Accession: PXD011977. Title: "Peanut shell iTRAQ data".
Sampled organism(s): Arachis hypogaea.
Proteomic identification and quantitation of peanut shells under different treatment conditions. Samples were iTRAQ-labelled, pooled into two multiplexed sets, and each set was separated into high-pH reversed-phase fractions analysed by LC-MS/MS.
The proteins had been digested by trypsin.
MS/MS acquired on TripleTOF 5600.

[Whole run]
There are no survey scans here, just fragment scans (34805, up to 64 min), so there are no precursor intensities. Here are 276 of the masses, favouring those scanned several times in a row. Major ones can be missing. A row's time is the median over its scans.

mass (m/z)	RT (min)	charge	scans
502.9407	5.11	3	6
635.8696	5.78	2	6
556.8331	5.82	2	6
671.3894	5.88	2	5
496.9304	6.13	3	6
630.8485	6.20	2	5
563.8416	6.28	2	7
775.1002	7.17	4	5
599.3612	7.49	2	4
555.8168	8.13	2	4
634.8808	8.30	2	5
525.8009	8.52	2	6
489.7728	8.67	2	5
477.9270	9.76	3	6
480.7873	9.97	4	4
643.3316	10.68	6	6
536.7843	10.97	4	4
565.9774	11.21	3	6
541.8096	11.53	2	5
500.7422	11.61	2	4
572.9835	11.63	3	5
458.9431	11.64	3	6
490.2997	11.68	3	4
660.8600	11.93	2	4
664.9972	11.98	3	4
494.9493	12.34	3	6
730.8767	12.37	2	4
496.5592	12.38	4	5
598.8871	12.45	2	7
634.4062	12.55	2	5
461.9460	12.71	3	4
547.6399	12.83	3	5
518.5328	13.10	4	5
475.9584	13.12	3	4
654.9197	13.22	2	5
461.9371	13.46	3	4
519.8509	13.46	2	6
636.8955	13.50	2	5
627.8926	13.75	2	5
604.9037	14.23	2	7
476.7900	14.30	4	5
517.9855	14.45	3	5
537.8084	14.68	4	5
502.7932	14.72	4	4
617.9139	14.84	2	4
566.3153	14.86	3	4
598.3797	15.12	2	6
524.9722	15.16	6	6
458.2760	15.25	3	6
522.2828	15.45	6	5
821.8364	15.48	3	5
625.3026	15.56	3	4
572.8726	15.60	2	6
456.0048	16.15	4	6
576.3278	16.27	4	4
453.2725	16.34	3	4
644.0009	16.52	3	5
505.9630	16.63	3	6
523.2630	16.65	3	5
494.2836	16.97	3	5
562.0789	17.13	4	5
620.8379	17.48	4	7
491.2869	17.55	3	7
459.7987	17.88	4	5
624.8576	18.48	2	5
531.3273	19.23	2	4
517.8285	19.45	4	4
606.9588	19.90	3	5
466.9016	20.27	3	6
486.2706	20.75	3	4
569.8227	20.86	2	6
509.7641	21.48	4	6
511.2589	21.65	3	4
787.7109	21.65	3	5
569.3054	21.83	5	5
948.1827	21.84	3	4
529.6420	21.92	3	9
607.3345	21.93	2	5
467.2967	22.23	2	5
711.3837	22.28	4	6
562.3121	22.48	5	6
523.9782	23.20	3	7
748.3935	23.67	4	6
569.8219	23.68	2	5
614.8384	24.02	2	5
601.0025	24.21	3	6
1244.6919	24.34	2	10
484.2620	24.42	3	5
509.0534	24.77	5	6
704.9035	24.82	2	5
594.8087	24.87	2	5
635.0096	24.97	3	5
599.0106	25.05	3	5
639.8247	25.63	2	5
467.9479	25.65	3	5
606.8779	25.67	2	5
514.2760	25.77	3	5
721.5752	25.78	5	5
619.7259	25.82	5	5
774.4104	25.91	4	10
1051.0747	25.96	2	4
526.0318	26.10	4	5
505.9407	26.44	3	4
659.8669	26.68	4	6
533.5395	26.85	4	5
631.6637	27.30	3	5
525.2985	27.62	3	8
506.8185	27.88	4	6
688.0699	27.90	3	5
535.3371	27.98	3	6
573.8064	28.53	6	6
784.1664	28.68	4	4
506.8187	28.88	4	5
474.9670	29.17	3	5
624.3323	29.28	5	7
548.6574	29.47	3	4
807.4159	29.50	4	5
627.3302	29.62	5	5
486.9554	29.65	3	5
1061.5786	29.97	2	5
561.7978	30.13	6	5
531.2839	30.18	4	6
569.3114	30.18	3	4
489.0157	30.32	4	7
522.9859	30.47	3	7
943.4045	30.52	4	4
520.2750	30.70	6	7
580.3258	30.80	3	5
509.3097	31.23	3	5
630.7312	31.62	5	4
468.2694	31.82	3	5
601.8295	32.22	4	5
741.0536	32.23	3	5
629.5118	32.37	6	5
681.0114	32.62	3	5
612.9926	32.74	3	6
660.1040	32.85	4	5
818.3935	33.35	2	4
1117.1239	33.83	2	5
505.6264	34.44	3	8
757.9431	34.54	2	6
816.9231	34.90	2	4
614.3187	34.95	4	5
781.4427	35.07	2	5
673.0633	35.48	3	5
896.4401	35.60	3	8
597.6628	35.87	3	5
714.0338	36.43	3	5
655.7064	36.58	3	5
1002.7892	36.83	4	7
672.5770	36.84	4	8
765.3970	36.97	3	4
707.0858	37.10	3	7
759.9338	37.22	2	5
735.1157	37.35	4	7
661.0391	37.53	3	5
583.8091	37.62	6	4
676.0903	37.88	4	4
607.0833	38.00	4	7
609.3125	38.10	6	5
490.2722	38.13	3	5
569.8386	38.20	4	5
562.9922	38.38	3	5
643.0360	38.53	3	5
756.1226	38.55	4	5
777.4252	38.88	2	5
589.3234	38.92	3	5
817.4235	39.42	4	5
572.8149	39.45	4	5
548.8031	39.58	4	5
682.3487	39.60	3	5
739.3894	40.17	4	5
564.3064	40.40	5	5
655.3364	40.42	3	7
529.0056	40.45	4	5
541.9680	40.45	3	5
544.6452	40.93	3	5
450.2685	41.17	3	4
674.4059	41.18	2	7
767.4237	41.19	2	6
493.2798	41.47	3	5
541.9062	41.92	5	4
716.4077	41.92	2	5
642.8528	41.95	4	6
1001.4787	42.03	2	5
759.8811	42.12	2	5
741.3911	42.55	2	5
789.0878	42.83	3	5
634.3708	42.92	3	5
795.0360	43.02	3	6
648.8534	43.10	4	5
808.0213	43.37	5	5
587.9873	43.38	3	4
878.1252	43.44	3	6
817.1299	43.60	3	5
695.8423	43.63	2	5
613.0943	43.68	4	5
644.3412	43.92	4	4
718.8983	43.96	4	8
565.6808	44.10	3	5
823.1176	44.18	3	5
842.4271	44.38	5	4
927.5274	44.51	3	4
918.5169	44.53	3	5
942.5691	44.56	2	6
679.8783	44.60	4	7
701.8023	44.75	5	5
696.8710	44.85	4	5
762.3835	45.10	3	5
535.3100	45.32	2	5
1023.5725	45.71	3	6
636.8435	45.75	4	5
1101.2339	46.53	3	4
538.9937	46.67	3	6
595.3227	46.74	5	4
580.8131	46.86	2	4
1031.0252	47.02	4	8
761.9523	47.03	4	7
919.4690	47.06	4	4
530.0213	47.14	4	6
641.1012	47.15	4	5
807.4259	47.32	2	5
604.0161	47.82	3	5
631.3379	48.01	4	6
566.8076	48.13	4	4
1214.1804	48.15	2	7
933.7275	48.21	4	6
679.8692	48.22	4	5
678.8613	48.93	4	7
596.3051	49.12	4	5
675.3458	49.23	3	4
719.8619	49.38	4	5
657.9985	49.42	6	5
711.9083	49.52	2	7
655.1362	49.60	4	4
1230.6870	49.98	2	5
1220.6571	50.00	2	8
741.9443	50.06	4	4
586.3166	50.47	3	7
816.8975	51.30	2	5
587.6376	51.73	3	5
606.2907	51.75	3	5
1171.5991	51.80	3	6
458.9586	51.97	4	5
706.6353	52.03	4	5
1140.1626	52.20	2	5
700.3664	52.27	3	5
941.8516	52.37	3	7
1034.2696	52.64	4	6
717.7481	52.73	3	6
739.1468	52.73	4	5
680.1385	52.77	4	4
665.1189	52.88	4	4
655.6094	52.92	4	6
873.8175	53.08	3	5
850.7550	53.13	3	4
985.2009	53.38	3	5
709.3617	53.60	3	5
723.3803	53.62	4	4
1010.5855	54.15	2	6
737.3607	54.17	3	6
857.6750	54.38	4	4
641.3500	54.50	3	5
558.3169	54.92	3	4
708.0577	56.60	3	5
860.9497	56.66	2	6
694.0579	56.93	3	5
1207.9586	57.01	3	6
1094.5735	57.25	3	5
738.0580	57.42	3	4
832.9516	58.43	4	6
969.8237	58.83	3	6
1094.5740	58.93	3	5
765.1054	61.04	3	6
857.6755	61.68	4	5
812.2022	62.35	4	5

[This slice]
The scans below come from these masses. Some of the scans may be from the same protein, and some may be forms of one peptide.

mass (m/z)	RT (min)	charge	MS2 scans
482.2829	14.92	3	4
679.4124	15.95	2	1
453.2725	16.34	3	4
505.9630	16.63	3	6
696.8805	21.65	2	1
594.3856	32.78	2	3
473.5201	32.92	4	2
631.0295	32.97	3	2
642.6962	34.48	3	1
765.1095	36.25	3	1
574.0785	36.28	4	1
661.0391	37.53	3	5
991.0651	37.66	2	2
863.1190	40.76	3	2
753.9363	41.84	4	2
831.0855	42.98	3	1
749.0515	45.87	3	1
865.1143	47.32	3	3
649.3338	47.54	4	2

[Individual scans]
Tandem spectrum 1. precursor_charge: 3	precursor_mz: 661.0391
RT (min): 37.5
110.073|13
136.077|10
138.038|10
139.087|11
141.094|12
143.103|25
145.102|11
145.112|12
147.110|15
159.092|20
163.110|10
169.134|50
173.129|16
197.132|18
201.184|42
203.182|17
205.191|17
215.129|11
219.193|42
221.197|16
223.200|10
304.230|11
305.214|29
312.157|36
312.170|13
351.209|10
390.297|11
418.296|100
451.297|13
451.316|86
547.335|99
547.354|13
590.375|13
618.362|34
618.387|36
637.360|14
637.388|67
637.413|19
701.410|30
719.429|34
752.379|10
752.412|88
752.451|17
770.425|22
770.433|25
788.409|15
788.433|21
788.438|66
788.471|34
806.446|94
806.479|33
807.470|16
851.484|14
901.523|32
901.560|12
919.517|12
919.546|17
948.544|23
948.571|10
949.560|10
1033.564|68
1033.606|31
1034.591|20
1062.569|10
What it could be: {"[iTRAQ8plex]-LEATSINPVDWK[iTRAQ8plex]": 0.99}
Annotated peaks: immonium W 159.092; a1 390.297; b1 418.296; y1 451.316; b2 547.335; a3 590.375; b3 618.387; y2 637.388; b4-H2O 701.410; b4 719.429; y3 752.412; b5-H2O 788.438; b5 806.446; y4 851.484; b6-H2O 901.523; b6 919.546; y5 948.544; b7 1033.564; y6 1062.569

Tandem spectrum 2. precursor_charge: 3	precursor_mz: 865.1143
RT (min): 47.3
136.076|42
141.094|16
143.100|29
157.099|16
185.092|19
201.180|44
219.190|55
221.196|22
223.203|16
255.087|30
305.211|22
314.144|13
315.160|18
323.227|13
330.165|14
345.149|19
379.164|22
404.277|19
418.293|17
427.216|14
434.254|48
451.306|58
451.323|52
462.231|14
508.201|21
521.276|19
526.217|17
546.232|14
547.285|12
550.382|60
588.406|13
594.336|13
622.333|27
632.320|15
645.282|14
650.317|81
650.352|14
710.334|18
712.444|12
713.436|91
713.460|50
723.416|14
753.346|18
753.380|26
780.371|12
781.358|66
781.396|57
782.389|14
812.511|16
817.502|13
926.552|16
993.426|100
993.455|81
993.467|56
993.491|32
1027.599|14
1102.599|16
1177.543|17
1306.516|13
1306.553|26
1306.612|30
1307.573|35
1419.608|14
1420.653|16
What it could be: {"[iTRAQ8plex]-ESEMPDPSELFTNVYVK[iTRAQ8plex]": 0.99}
Annotated peaks: immonium Y 136.076; intact tag 305.211; int(SEL) 330.165; int(PSEL) 427.216; b1 434.254; y1 451.323; int(FTNV) 462.231; b2 521.276; y2 550.382; a3 622.333; b3-H2O 632.320; b3 650.317; y3 713.460; b4 781.358; y4 812.511; y5 926.552; b6 993.455; y6 1027.599; b8 1177.543; b9 1306.553

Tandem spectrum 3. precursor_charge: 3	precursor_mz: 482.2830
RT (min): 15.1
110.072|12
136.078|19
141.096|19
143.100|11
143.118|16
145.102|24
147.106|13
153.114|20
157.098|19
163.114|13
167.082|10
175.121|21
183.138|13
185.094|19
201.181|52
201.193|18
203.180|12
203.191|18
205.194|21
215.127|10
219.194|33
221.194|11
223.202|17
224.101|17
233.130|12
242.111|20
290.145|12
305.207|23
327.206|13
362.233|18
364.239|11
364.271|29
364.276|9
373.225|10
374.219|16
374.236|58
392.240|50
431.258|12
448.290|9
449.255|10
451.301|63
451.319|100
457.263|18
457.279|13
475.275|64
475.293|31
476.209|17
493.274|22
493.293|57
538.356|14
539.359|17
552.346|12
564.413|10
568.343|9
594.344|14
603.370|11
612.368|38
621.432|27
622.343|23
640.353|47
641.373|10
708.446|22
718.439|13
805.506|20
What it could be: {"[iTRAQ8plex]-STFPSGIK[iTRAQ8plex]": 0.99}
Annotated peaks: int(PSG-H2O) 224.101; int(PSG) 242.111; b1 392.240; y1 451.319; b2-H2O 475.275; b2 493.293; y2 564.413; a3 612.368; y3 621.432; b3-H2O 622.343; b3 640.353; y4 708.446; y5 805.506

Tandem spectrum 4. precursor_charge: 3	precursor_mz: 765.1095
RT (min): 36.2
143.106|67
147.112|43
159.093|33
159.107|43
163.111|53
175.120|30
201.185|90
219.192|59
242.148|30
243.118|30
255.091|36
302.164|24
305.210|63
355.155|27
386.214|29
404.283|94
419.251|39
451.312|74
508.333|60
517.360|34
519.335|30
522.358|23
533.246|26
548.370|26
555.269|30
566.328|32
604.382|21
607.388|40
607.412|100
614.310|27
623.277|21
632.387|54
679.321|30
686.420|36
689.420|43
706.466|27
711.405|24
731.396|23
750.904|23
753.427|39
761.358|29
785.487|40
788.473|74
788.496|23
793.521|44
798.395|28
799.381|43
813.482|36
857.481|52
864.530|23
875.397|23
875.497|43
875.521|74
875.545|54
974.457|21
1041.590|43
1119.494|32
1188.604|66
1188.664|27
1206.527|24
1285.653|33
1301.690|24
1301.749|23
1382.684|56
What it could be: {"[iTRAQ8plex]-VIDGVSPSELQASVVGK[iTRAQ8plex]": 0.99}
Annotated peaks: intact tag 305.210; b1 404.283; y1 451.312; y2 508.333; b2 517.360; y3 607.412; b3 632.387; b4 689.420; y4 706.466; y12 2+ 753.427; b5 788.473; y5 793.521; y6 864.530; b6 875.521; b8-H2O 1041.590; b9 1188.664; b10 1301.749

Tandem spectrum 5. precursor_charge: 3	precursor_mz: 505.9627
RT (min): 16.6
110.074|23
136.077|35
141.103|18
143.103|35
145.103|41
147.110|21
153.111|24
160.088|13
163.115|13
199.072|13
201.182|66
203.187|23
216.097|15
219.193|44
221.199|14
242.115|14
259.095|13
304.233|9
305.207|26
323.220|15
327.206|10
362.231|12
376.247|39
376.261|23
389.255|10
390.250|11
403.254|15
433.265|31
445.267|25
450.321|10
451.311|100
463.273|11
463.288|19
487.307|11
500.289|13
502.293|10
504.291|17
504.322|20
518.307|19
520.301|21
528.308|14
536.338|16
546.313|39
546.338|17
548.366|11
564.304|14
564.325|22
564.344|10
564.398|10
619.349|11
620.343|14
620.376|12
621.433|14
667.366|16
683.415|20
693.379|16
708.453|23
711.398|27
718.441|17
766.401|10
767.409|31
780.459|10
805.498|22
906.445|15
Compared with scan 3, the neutral mass is about 71.04 Da heavier. Recurring here: that scan's y1, y3, y4 and y5. Shifted by that mass: that scan's b1 to 463.288 (b2 here), b2 to 564.325 (b3 here), b3 to 711.398 (b4 here).
What it could be: {"[iTRAQ8plex]-ASTFPSGIK[iTRAQ8plex]": 0.99}
Annotated peaks: b1 376.247; y5 2+ 403.254; b2-H2O 445.267; y1 451.311; b2 463.288; parent-NH3 3+ 500.289; y7-H2O 2+ 518.307; a3 536.338; b3-H2O 546.313; b3 564.325; y2 564.398; y3 621.433; b4-H2O 693.379; y4 708.453; b4 711.398; y5 805.498

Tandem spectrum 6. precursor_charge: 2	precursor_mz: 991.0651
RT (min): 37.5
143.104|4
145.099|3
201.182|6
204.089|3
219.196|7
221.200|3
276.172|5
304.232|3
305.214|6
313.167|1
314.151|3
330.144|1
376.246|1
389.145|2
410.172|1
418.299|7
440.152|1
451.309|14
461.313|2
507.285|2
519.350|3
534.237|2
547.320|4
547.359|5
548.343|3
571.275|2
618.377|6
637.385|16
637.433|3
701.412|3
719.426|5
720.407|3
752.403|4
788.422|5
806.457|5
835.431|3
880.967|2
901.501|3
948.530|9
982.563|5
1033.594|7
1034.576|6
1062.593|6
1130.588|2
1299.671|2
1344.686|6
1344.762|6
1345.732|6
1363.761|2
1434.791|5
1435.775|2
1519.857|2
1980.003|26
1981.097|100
The same neutral mass as scan 1, at another charge and at about the same time. The peaks in common include that scan's b1, b3, b4, b5, y1, y2, y5 and y6.
What it could be: {"[iTRAQ8plex]-LEATSINPVDWK[iTRAQ8plex]": 0.99}
Annotated peaks: intact tag 305.214; b1 418.299; y1 451.309; a2 519.350; b3 618.377; y2 637.385; b4-H2O 701.412; b4 719.426; b5 806.457; y5 948.530; parent-NH3 2+ 982.563; b7 1033.594; y6 1062.593; y9-H2O 1345.732; y9 1363.761; y10 1434.791

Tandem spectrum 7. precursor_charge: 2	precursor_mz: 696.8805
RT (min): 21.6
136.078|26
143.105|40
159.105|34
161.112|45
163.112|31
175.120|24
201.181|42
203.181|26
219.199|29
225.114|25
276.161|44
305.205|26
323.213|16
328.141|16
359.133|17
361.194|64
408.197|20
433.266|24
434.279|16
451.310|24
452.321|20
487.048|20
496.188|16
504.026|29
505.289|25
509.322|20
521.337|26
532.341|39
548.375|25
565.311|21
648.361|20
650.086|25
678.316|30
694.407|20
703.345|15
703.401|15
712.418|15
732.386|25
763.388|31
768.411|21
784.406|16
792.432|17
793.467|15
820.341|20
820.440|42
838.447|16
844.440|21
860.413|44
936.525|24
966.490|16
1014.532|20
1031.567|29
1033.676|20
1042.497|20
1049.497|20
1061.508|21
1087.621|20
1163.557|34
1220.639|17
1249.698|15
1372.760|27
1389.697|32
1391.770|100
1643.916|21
What it could be: {"[iTRAQ8plex]-QVPSSIDWR via the M+1 peak": 0.98}
Annotated peaks: y1 175.120; y2 361.194; b1 433.266; b2 532.341; y6 763.388; y7 860.413; b7-NH3 1014.532; b7 1031.567

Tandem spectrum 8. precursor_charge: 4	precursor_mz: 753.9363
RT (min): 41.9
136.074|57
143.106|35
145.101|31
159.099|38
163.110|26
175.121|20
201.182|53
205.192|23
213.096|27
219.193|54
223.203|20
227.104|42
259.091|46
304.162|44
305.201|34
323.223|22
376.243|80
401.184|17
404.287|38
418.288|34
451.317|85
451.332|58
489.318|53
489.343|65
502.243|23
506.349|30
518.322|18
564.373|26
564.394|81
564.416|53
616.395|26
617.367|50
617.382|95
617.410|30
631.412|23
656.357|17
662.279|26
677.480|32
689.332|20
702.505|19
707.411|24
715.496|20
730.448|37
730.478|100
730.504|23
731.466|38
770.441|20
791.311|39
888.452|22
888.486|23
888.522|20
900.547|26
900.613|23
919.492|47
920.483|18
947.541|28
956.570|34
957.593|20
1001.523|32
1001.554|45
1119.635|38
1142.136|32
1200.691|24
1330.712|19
What it could be: {"[iTRAQ8plex]-ALQLPEYPDK[iTRAQ8plex]NELETVLK[iTRAQ8plex]": 0.90}
Annotated peaks: immonium Y 136.074; b1 376.243; y1 451.317; b2 489.343; y2 564.394; b3 617.382; b4 730.478; y11 2+ 947.541; b6 956.570; int(PDK[iTRAQ8plex]NEL) 1001.554; b7 1119.635; y14 2+ 1142.136

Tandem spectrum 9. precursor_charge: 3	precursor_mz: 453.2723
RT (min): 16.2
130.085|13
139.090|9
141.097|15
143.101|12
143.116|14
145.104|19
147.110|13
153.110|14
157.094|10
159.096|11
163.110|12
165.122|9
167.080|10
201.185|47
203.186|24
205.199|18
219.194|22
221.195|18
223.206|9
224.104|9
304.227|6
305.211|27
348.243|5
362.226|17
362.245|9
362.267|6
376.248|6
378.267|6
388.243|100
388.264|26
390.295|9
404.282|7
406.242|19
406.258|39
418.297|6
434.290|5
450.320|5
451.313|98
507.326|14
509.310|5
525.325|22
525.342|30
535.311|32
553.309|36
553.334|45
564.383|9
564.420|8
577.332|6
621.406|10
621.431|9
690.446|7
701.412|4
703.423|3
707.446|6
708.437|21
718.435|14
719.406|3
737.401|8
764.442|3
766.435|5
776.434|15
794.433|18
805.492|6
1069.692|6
Against scan 3, the neutral mass is about 87.03 Da lighter. Shared peaks include that scan's y1 and y3. Shifted by that mass: that scan's b2 to 406.258 (b1 here), b3 to 553.334 (b2 here).
What it could be: {"[iTRAQ8plex]-TFPSGIK[iTRAQ8plex]": 0.95}
Annotated peaks: intact tag 305.211; a1 378.267; b1 406.258; y1-NH3 434.290; y1 451.313; a2 525.342; b2-H2O 535.311; b2 553.334; y3 621.431; y4-H2O 690.446; b4-H2O 719.406; b4 737.401; a5 766.435; b5-H2O 776.434; b5 794.433

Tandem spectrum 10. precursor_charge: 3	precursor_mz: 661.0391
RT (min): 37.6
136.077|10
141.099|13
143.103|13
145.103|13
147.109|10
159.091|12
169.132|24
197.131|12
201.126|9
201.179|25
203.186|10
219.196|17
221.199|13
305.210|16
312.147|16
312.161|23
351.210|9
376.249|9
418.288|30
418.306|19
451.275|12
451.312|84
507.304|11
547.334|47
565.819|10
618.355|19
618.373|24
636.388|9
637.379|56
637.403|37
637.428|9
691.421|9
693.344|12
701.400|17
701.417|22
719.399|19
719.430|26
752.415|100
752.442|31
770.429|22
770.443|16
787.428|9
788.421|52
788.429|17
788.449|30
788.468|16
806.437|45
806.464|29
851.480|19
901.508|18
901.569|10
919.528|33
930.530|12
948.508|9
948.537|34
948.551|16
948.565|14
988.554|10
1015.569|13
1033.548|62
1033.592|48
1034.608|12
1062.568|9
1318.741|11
Same precursor as scan 1 and at about the same time. Recurring here: that scan's b5, b6, y1, y2, y3, y4, y5 and y6.
What it could be: {"[iTRAQ8plex]-LEATSINPVDWK[iTRAQ8plex]": 0.99}
Annotated peaks: immonium W 159.091; intact tag 305.210; b1 418.288; y1 451.312; b2 547.334; b3 618.373; y2 637.403; a4 691.421; b4-H2O 701.417; b4 719.430; y3 752.415; b5-H2O 788.449; b5 806.464; y4 851.480; b6-H2O 901.508; b6 919.528; y5-H2O 930.530; y5 948.551; b7-H2O 1015.569; b7 1033.592; y6 1062.568

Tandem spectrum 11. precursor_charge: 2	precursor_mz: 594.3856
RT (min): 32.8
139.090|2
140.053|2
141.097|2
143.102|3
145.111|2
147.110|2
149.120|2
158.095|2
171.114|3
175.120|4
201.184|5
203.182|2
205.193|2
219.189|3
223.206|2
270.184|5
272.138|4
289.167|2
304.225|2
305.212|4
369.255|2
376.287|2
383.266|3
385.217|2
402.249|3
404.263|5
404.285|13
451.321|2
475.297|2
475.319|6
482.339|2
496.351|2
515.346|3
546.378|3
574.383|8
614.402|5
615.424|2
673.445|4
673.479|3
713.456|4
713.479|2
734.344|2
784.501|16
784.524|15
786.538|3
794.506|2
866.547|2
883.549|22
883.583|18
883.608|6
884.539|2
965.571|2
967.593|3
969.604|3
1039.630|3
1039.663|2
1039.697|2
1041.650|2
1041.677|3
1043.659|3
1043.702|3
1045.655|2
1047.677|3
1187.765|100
What it could be: {"[iTRAQ8plex]-VAVVLLNR": 0.99}
Annotated peaks: y1-NH3 158.095; y1 175.120; y2-NH3 272.138; y2 289.167; intact tag 305.212; a1 376.287; int(AVVL) 383.266; y3-NH3 385.217; y3 402.249; b1 404.285; b2 475.319; b3 574.383; y5 614.402; b4 673.445; y6 713.456; y7 784.501; b5 786.538

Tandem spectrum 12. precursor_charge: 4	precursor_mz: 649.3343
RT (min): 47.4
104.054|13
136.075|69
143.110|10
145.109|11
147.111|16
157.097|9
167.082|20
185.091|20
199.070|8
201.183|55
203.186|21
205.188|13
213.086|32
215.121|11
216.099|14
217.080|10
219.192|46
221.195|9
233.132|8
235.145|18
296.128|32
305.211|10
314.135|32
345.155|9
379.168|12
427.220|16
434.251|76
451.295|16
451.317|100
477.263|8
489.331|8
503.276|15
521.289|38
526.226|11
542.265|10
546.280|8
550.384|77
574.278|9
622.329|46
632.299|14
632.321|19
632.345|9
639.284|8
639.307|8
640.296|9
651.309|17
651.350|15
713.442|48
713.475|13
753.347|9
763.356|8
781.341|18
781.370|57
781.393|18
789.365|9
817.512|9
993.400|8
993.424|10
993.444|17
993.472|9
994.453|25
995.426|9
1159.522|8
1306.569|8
What it could be: {"[iTRAQ8plex]-ESEMPDPSELFTNVYVK[iTRAQ8plex] via the M+1 peak": 0.75, "[iTRAQ8plex]-ESEMPDPSELFTN[Deamidated]VYVK[iTRAQ8plex]": 0.10}
A deamidated peptide is hard to tell from a heavier isotope of the unmodified one.
Annotated peaks, taking the likeliest candidate: immonium M 104.054; immonium Y 136.075; int(PS-CO) 157.097; int(PS-H2O) 167.082; int(PS) 185.091; int(SE-H2O) 199.070; int(PD) 213.086; int(TN) 216.099; int(SE) 217.080; intact tag 305.211; int(PSE) 314.135; b1 434.251; y1 451.317; b2-H2O 503.276; b2 521.289; y2 550.384; a3 622.329; b3-H2O 632.321; y3 713.442; b4-H2O 763.356; b4 781.370; b6 993.444; b6 M+1 994.453; b8-H2O 1159.522; b9 1306.569

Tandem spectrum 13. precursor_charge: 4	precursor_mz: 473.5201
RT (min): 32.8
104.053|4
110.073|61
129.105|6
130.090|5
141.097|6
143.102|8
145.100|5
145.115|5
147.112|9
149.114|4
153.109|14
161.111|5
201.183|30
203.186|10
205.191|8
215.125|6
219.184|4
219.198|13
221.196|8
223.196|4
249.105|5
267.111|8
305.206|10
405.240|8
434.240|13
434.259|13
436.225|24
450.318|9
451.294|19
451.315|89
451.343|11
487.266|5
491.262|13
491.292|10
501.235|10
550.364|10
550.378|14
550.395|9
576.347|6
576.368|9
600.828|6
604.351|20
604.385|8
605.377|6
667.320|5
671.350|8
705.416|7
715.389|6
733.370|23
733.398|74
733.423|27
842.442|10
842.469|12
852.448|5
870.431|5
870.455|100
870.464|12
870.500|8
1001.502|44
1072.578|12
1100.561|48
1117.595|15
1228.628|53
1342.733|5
What it could be: {"[iTRAQ8plex]-EGLEHMVQLVK[iTRAQ8plex]": 0.99}
Annotated peaks: immonium M 104.053; immonium H 110.073; b1 434.259; y1 451.315; y2 550.378; a3 576.368; b3 604.351; b9 2+ 671.350; b4-H2O 715.389; b4 733.398; b5-H2O 852.448; b5 870.464; b6 1001.502; b7 1100.561; b8 1228.628

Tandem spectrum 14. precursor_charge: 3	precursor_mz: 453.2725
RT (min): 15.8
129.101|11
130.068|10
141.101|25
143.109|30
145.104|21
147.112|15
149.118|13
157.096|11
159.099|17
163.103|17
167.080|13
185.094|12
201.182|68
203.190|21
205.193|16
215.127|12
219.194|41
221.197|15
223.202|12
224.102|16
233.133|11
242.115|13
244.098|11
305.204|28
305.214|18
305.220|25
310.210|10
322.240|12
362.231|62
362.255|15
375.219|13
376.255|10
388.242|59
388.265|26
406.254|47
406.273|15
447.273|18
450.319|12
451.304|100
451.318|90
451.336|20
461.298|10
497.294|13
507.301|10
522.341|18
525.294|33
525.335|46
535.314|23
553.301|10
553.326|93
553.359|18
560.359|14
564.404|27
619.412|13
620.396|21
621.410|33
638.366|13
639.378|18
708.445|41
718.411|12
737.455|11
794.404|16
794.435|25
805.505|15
Same precursor as scan 9 and at about the same time. Shared peaks include scan 9's b1, b2, b5 and y1.
What it could be: {"[iTRAQ8plex]-TFPSGIK[iTRAQ8plex]": 0.95}
Annotated peaks: int(PSG-H2O) 224.102; int(PSG) 242.115; intact tag 305.214; b1 406.254; parent-H2O 3+ 447.273; y1 451.318; a2 525.335; b2-H2O 535.314; b2 553.326; y2 564.404; y4 708.445; b5 794.435; y5 805.505

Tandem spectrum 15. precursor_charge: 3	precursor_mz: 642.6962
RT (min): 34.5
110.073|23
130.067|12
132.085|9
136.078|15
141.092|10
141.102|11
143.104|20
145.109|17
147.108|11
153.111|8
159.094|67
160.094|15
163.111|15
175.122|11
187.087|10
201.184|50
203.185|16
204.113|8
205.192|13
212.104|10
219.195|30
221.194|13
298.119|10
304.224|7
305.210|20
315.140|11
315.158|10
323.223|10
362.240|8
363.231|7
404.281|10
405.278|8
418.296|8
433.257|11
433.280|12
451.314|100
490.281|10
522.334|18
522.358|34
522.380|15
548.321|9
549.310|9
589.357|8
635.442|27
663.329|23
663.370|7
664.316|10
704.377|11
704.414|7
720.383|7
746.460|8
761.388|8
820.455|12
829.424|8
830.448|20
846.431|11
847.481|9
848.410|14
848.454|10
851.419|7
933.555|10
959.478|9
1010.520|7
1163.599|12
What it could be: {"[iTRAQ8plex]-GGPSTFPDVEAIK[iTRAQ8plex]": 0.35}
Annotated peaks: intact tag 305.210; b1 362.240; y1 451.314; y3 635.442; b5 704.377; y4-H2O 746.460

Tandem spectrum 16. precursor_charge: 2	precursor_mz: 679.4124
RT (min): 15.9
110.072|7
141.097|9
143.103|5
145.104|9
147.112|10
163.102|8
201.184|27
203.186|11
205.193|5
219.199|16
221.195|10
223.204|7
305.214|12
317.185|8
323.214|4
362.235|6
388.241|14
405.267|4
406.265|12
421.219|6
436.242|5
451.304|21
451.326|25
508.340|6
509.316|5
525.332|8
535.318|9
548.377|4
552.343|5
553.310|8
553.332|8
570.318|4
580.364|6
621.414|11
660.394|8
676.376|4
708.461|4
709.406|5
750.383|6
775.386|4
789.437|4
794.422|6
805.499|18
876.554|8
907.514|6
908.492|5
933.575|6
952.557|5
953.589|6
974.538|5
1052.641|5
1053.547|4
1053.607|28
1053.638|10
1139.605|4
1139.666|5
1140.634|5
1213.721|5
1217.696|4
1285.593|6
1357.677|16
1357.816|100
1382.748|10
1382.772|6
Same neutral mass as scan 14, at another charge and at about the same time. Shared peaks include scan 14's b1, b2, b5, y1, y4 and y5.
What it could be: {"[iTRAQ8plex]-TFPSGIK[iTRAQ8plex]": 0.98}
Annotated peaks: intact tag 305.214; b1 406.265; y1 451.326; a2 525.332; b2-H2O 535.318; b2 553.332; y3 621.414; y4 708.461; b5 794.422; y5 805.499; b6 907.514

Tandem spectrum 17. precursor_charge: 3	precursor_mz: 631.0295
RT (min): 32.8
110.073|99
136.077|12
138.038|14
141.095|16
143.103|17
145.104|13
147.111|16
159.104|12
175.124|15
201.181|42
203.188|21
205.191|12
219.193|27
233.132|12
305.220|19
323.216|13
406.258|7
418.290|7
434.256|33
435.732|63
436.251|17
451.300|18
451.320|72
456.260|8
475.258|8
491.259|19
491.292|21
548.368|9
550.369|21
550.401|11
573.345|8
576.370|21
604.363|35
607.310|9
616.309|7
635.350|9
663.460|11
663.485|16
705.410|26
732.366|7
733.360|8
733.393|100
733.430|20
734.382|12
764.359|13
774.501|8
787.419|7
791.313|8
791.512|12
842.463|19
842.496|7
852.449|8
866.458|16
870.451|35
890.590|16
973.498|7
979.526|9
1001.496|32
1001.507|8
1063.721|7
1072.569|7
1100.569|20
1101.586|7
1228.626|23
The same neutral mass as scan 13, at another charge and at about the same time. Shared peaks include scan 13's b1, b3, b4, b5, b6, b7, b8 and y1.
What it could be: {"[iTRAQ8plex]-EGLEHMVQLVK[iTRAQ8plex]": 0.99}
Annotated peaks: immonium H 110.073; a1 406.258; b1 434.256; b5 2+ 435.732; y1 451.320; a3 576.370; b3 604.363; y3 663.460; a4 705.410; b4 733.393; y4-NH3 774.501; a5 842.463; b5-H2O 852.449; b5 870.451; y5 890.590; a6 973.498; b6 1001.507; a7 1072.569; b7 1100.569; b8 1228.626

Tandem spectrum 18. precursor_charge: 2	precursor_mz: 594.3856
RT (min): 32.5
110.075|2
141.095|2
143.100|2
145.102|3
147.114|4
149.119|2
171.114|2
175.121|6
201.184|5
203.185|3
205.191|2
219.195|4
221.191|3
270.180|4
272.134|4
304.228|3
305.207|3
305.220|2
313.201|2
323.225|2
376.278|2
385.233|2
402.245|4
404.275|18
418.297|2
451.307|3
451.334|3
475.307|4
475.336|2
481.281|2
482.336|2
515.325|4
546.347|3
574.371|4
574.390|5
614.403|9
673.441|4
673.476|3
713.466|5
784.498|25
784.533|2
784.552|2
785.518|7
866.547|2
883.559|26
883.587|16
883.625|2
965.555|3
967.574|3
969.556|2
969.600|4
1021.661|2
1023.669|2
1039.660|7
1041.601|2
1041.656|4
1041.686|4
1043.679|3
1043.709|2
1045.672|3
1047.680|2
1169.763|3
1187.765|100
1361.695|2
The same precursor as scan 11 and at about the same time. Shared peaks include that scan's b1, b3, y1, y3, y5, y6 and y7.
What it could be: {"[iTRAQ8plex]-VAVVLLNR": 0.99}
Annotated peaks: y1 175.121; int(AVV) 270.180; y2-NH3 272.134; y3 402.245; b1 404.275; y4 515.325; b3 574.390; y5 614.403; y6 713.466; y7 784.498

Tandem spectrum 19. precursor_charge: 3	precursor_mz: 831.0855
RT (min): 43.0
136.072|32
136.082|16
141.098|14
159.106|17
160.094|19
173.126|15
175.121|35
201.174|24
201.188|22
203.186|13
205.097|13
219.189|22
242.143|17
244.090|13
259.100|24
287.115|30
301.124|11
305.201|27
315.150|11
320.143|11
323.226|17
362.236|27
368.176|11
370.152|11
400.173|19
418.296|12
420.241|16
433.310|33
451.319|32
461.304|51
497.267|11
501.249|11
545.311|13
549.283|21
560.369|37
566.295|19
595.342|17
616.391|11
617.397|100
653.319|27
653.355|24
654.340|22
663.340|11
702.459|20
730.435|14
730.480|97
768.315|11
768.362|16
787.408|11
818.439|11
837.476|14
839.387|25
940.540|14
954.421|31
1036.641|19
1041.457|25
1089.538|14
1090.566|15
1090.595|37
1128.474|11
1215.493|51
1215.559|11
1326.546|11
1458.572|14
What it could be: {"[iTRAQ8plex]-GVVGLVFGNESSSDADSYVER": 0.99}
Annotated peaks: y1 175.121; int(FG) 205.097; b1 362.236; a2 433.310; b2 461.304; b3 560.369; y4 566.295; b4 617.397; y5 653.319; b5 730.480; y6 768.362; y7 839.387; y8 954.421; y9 1041.457; y10 1128.474; y11 1215.493; y12-H2O 1326.546; y13 1458.572

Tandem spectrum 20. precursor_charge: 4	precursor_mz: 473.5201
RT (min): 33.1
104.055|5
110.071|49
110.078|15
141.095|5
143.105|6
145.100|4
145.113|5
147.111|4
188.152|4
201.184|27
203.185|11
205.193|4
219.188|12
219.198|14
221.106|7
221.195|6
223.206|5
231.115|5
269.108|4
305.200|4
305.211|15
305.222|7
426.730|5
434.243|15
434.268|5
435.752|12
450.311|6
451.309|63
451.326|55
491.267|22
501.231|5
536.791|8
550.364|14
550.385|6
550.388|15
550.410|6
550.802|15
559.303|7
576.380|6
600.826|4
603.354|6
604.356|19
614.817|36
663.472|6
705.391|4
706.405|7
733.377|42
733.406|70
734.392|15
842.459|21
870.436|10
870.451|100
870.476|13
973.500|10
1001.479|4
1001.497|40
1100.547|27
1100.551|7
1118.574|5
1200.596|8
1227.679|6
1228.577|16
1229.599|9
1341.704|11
The same precursor as scan 13 and at about the same time. The peaks in common include that scan's b3, b4, b5, b6, b7, y1 and y2.
What it could be: {"[iTRAQ8plex]-EGLEHMVQLVK[iTRAQ8plex]": 0.99}
Annotated peaks: immonium M 104.055; immonium H 110.071; int(MV) 231.115; int(HM) 269.108; intact tag 305.211; b5-H2O 2+ 426.730; y1 451.326; y2 550.388; b3 604.356; b8 2+ 614.817; y3 663.472; b4 733.406; a5 842.459; b5 870.451; a6 973.500; b6 1001.497; b7 1100.551; b9 1341.704

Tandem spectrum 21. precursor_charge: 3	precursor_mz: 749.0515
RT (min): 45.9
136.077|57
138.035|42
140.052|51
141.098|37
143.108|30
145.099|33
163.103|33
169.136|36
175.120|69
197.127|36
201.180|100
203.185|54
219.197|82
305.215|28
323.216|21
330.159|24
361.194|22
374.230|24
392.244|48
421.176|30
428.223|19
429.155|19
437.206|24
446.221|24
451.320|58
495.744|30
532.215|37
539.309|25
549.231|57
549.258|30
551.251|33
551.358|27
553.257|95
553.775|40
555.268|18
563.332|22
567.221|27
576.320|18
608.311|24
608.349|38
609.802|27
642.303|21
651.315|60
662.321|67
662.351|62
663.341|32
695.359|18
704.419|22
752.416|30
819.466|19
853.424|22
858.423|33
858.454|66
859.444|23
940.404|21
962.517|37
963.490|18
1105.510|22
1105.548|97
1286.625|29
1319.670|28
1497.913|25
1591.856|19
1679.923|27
What it could be: {"[iTRAQ8plex]-SPRGFYATSDYRHLNR via the M+1 peak": 0.65}
Annotated peaks: immonium Y 136.077; y1 175.120; intact tag 305.215; b1 392.244; y4 539.309; b12 2+ 853.424; y6 858.454

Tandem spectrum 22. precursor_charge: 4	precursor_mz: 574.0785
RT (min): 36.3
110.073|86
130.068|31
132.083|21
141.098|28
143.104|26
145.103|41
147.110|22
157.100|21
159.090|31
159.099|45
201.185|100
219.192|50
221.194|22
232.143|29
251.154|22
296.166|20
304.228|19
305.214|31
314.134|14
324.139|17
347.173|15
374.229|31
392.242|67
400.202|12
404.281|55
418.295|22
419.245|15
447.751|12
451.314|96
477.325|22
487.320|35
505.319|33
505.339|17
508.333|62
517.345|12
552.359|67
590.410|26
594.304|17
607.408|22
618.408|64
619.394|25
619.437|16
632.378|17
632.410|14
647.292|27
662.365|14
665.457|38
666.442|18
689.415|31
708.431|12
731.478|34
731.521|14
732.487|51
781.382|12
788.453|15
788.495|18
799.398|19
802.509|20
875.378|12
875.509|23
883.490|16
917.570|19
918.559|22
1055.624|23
Same neutral mass as scan 4, at another charge and at about the same time. Shared peaks include that scan's b1, b4, b6, y1, y2 and y3.
What it could be: {"[iTRAQ8plex]-VIDGVSPSELQASVVGK[iTRAQ8plex]": 0.90}
Annotated peaks: intact tag 305.214; b1 404.281; y1 451.314; y2 508.333; y3 607.408; b4 689.415; b5 788.495; b6 875.509

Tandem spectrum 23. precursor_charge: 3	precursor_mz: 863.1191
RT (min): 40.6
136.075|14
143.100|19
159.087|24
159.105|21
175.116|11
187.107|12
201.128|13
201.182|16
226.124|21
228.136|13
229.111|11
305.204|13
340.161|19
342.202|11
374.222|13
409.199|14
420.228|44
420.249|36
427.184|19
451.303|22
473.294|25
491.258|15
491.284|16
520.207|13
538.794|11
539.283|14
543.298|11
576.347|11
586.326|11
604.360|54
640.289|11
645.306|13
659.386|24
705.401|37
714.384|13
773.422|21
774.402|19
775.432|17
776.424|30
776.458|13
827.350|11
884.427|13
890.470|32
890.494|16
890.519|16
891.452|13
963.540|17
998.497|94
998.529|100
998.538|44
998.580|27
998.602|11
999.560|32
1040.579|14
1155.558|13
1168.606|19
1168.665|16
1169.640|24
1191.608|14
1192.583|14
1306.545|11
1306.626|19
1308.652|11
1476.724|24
What it could be: {"[iTRAQ8plex]-N[Deamidated]AITANWDDIGIPQNSVVQAR": 0.99}
Annotated peaks: y1 175.116; int(PQN) 340.161; y9-NH3 2+ 491.258; b2 491.284; b3 604.360; y6 659.386; b4 705.401; y7 773.422; b5 776.458; b6 890.494; y9 998.538; y11 1168.665; b8 1191.608; b9 1306.626; b11 1476.724

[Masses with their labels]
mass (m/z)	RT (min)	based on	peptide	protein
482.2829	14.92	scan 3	[iTRAQ8plex]-STFPSGIK[iTRAQ8plex]	Alpha-galactosidase (A0A444ZKY7)
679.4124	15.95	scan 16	[iTRAQ8plex]-TFPSGIK[iTRAQ8plex]	Alpha-galactosidase (A0A444ZKY7)
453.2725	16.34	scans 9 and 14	[iTRAQ8plex]-TFPSGIK[iTRAQ8plex]	Alpha-galactosidase (A0A444ZKY7)
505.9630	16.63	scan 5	[iTRAQ8plex]-ASTFPSGIK[iTRAQ8plex]	a variant or close relative of Alpha-galactosidase (A0A444ZKY7)
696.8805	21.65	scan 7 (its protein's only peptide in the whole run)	[iTRAQ8plex]-QVPSSIDWR via the M+1 peak	Cysteine proteinase (A0A445CC66) (rests on one peptide)
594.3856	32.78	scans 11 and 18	[iTRAQ8plex]-VAVVLLNR	Alpha-galactosidase (A0A444ZKY7)
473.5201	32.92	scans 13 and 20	[iTRAQ8plex]-EGLEHMVQLVK[iTRAQ8plex]	Enoyl reductase (ER) domain-containing protein (A0A445A6F4)
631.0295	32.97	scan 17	[iTRAQ8plex]-EGLEHMVQLVK[iTRAQ8plex]	Enoyl reductase (ER) domain-containing protein (A0A445A6F4)
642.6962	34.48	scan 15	[iTRAQ8plex]-GGPSTFPDVEAIK[iTRAQ8plex] (only a guess)	Golgin candidate 6 (A0A444YYY1), if the peptide is right
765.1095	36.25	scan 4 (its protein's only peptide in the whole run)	[iTRAQ8plex]-VIDGVSPSELQASVVGK[iTRAQ8plex]	Formamidopyrimidine-DNA glycosylase catalytic domain-containing protein (A0A445CIM6) (rests on one peptide)
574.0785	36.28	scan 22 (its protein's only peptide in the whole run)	[iTRAQ8plex]-VIDGVSPSELQASVVGK[iTRAQ8plex]	Formamidopyrimidine-DNA glycosylase catalytic domain-containing protein (A0A445CIM6) (rests on one peptide)
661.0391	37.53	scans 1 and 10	[iTRAQ8plex]-LEATSINPVDWK[iTRAQ8plex]	Enoyl reductase (ER) domain-containing protein (A0A445A6F4)
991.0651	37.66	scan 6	[iTRAQ8plex]-LEATSINPVDWK[iTRAQ8plex]	Enoyl reductase (ER) domain-containing protein (A0A445A6F4)
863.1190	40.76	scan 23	[iTRAQ8plex]-N[Deamidated]AITANWDDIGIPQNSVVQAR	Alpha-galactosidase (A0A444ZKY7)
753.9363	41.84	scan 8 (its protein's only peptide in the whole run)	[iTRAQ8plex]-ALQLPEYPDK[iTRAQ8plex]NELETVLK[iTRAQ8plex]	Phospho-2-dehydro-3-deoxyheptonate aldolase (A0A444X0M0) (rests on one peptide)
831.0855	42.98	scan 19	[iTRAQ8plex]-GVVGLVFGNESSSDADSYVER	Golgin candidate 6 (A0A444YYY1)
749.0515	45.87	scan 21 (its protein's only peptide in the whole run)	[iTRAQ8plex]-SPRGFYATSDYRHLNR via the M+1 peak (uncertain)	Uncharacterized protein (A0A445CY80), if the peptide is right (rests on one peptide)
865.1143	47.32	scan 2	[iTRAQ8plex]-ESEMPDPSELFTNVYVK[iTRAQ8plex]	Pyruvate dehydrogenase E1 component subunit alpha (A0A444ZV61)
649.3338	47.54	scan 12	[iTRAQ8plex]-ESEMPDPSELFTNVYVK[iTRAQ8plex] via the M+1 peak (uncertain)	Pyruvate dehydrogenase E1 component subunit alpha (A0A444ZV61)

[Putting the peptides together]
- Scans 1, 6, 10, 13, 17 and 20: 2 peptides of Enoyl reductase (ER) domain-containing protein (Ahy_B03g067317, A0A445A6F4). These scans cover residues 49-60 and 292-302 of its 339 residues.
- Scans 3, 5, 9, 11, 14, 16, 18 and 23: 5 peptides of Alpha-galactosidase (Ahy_B04g071539, A0A444ZKY7) or of its close relatives.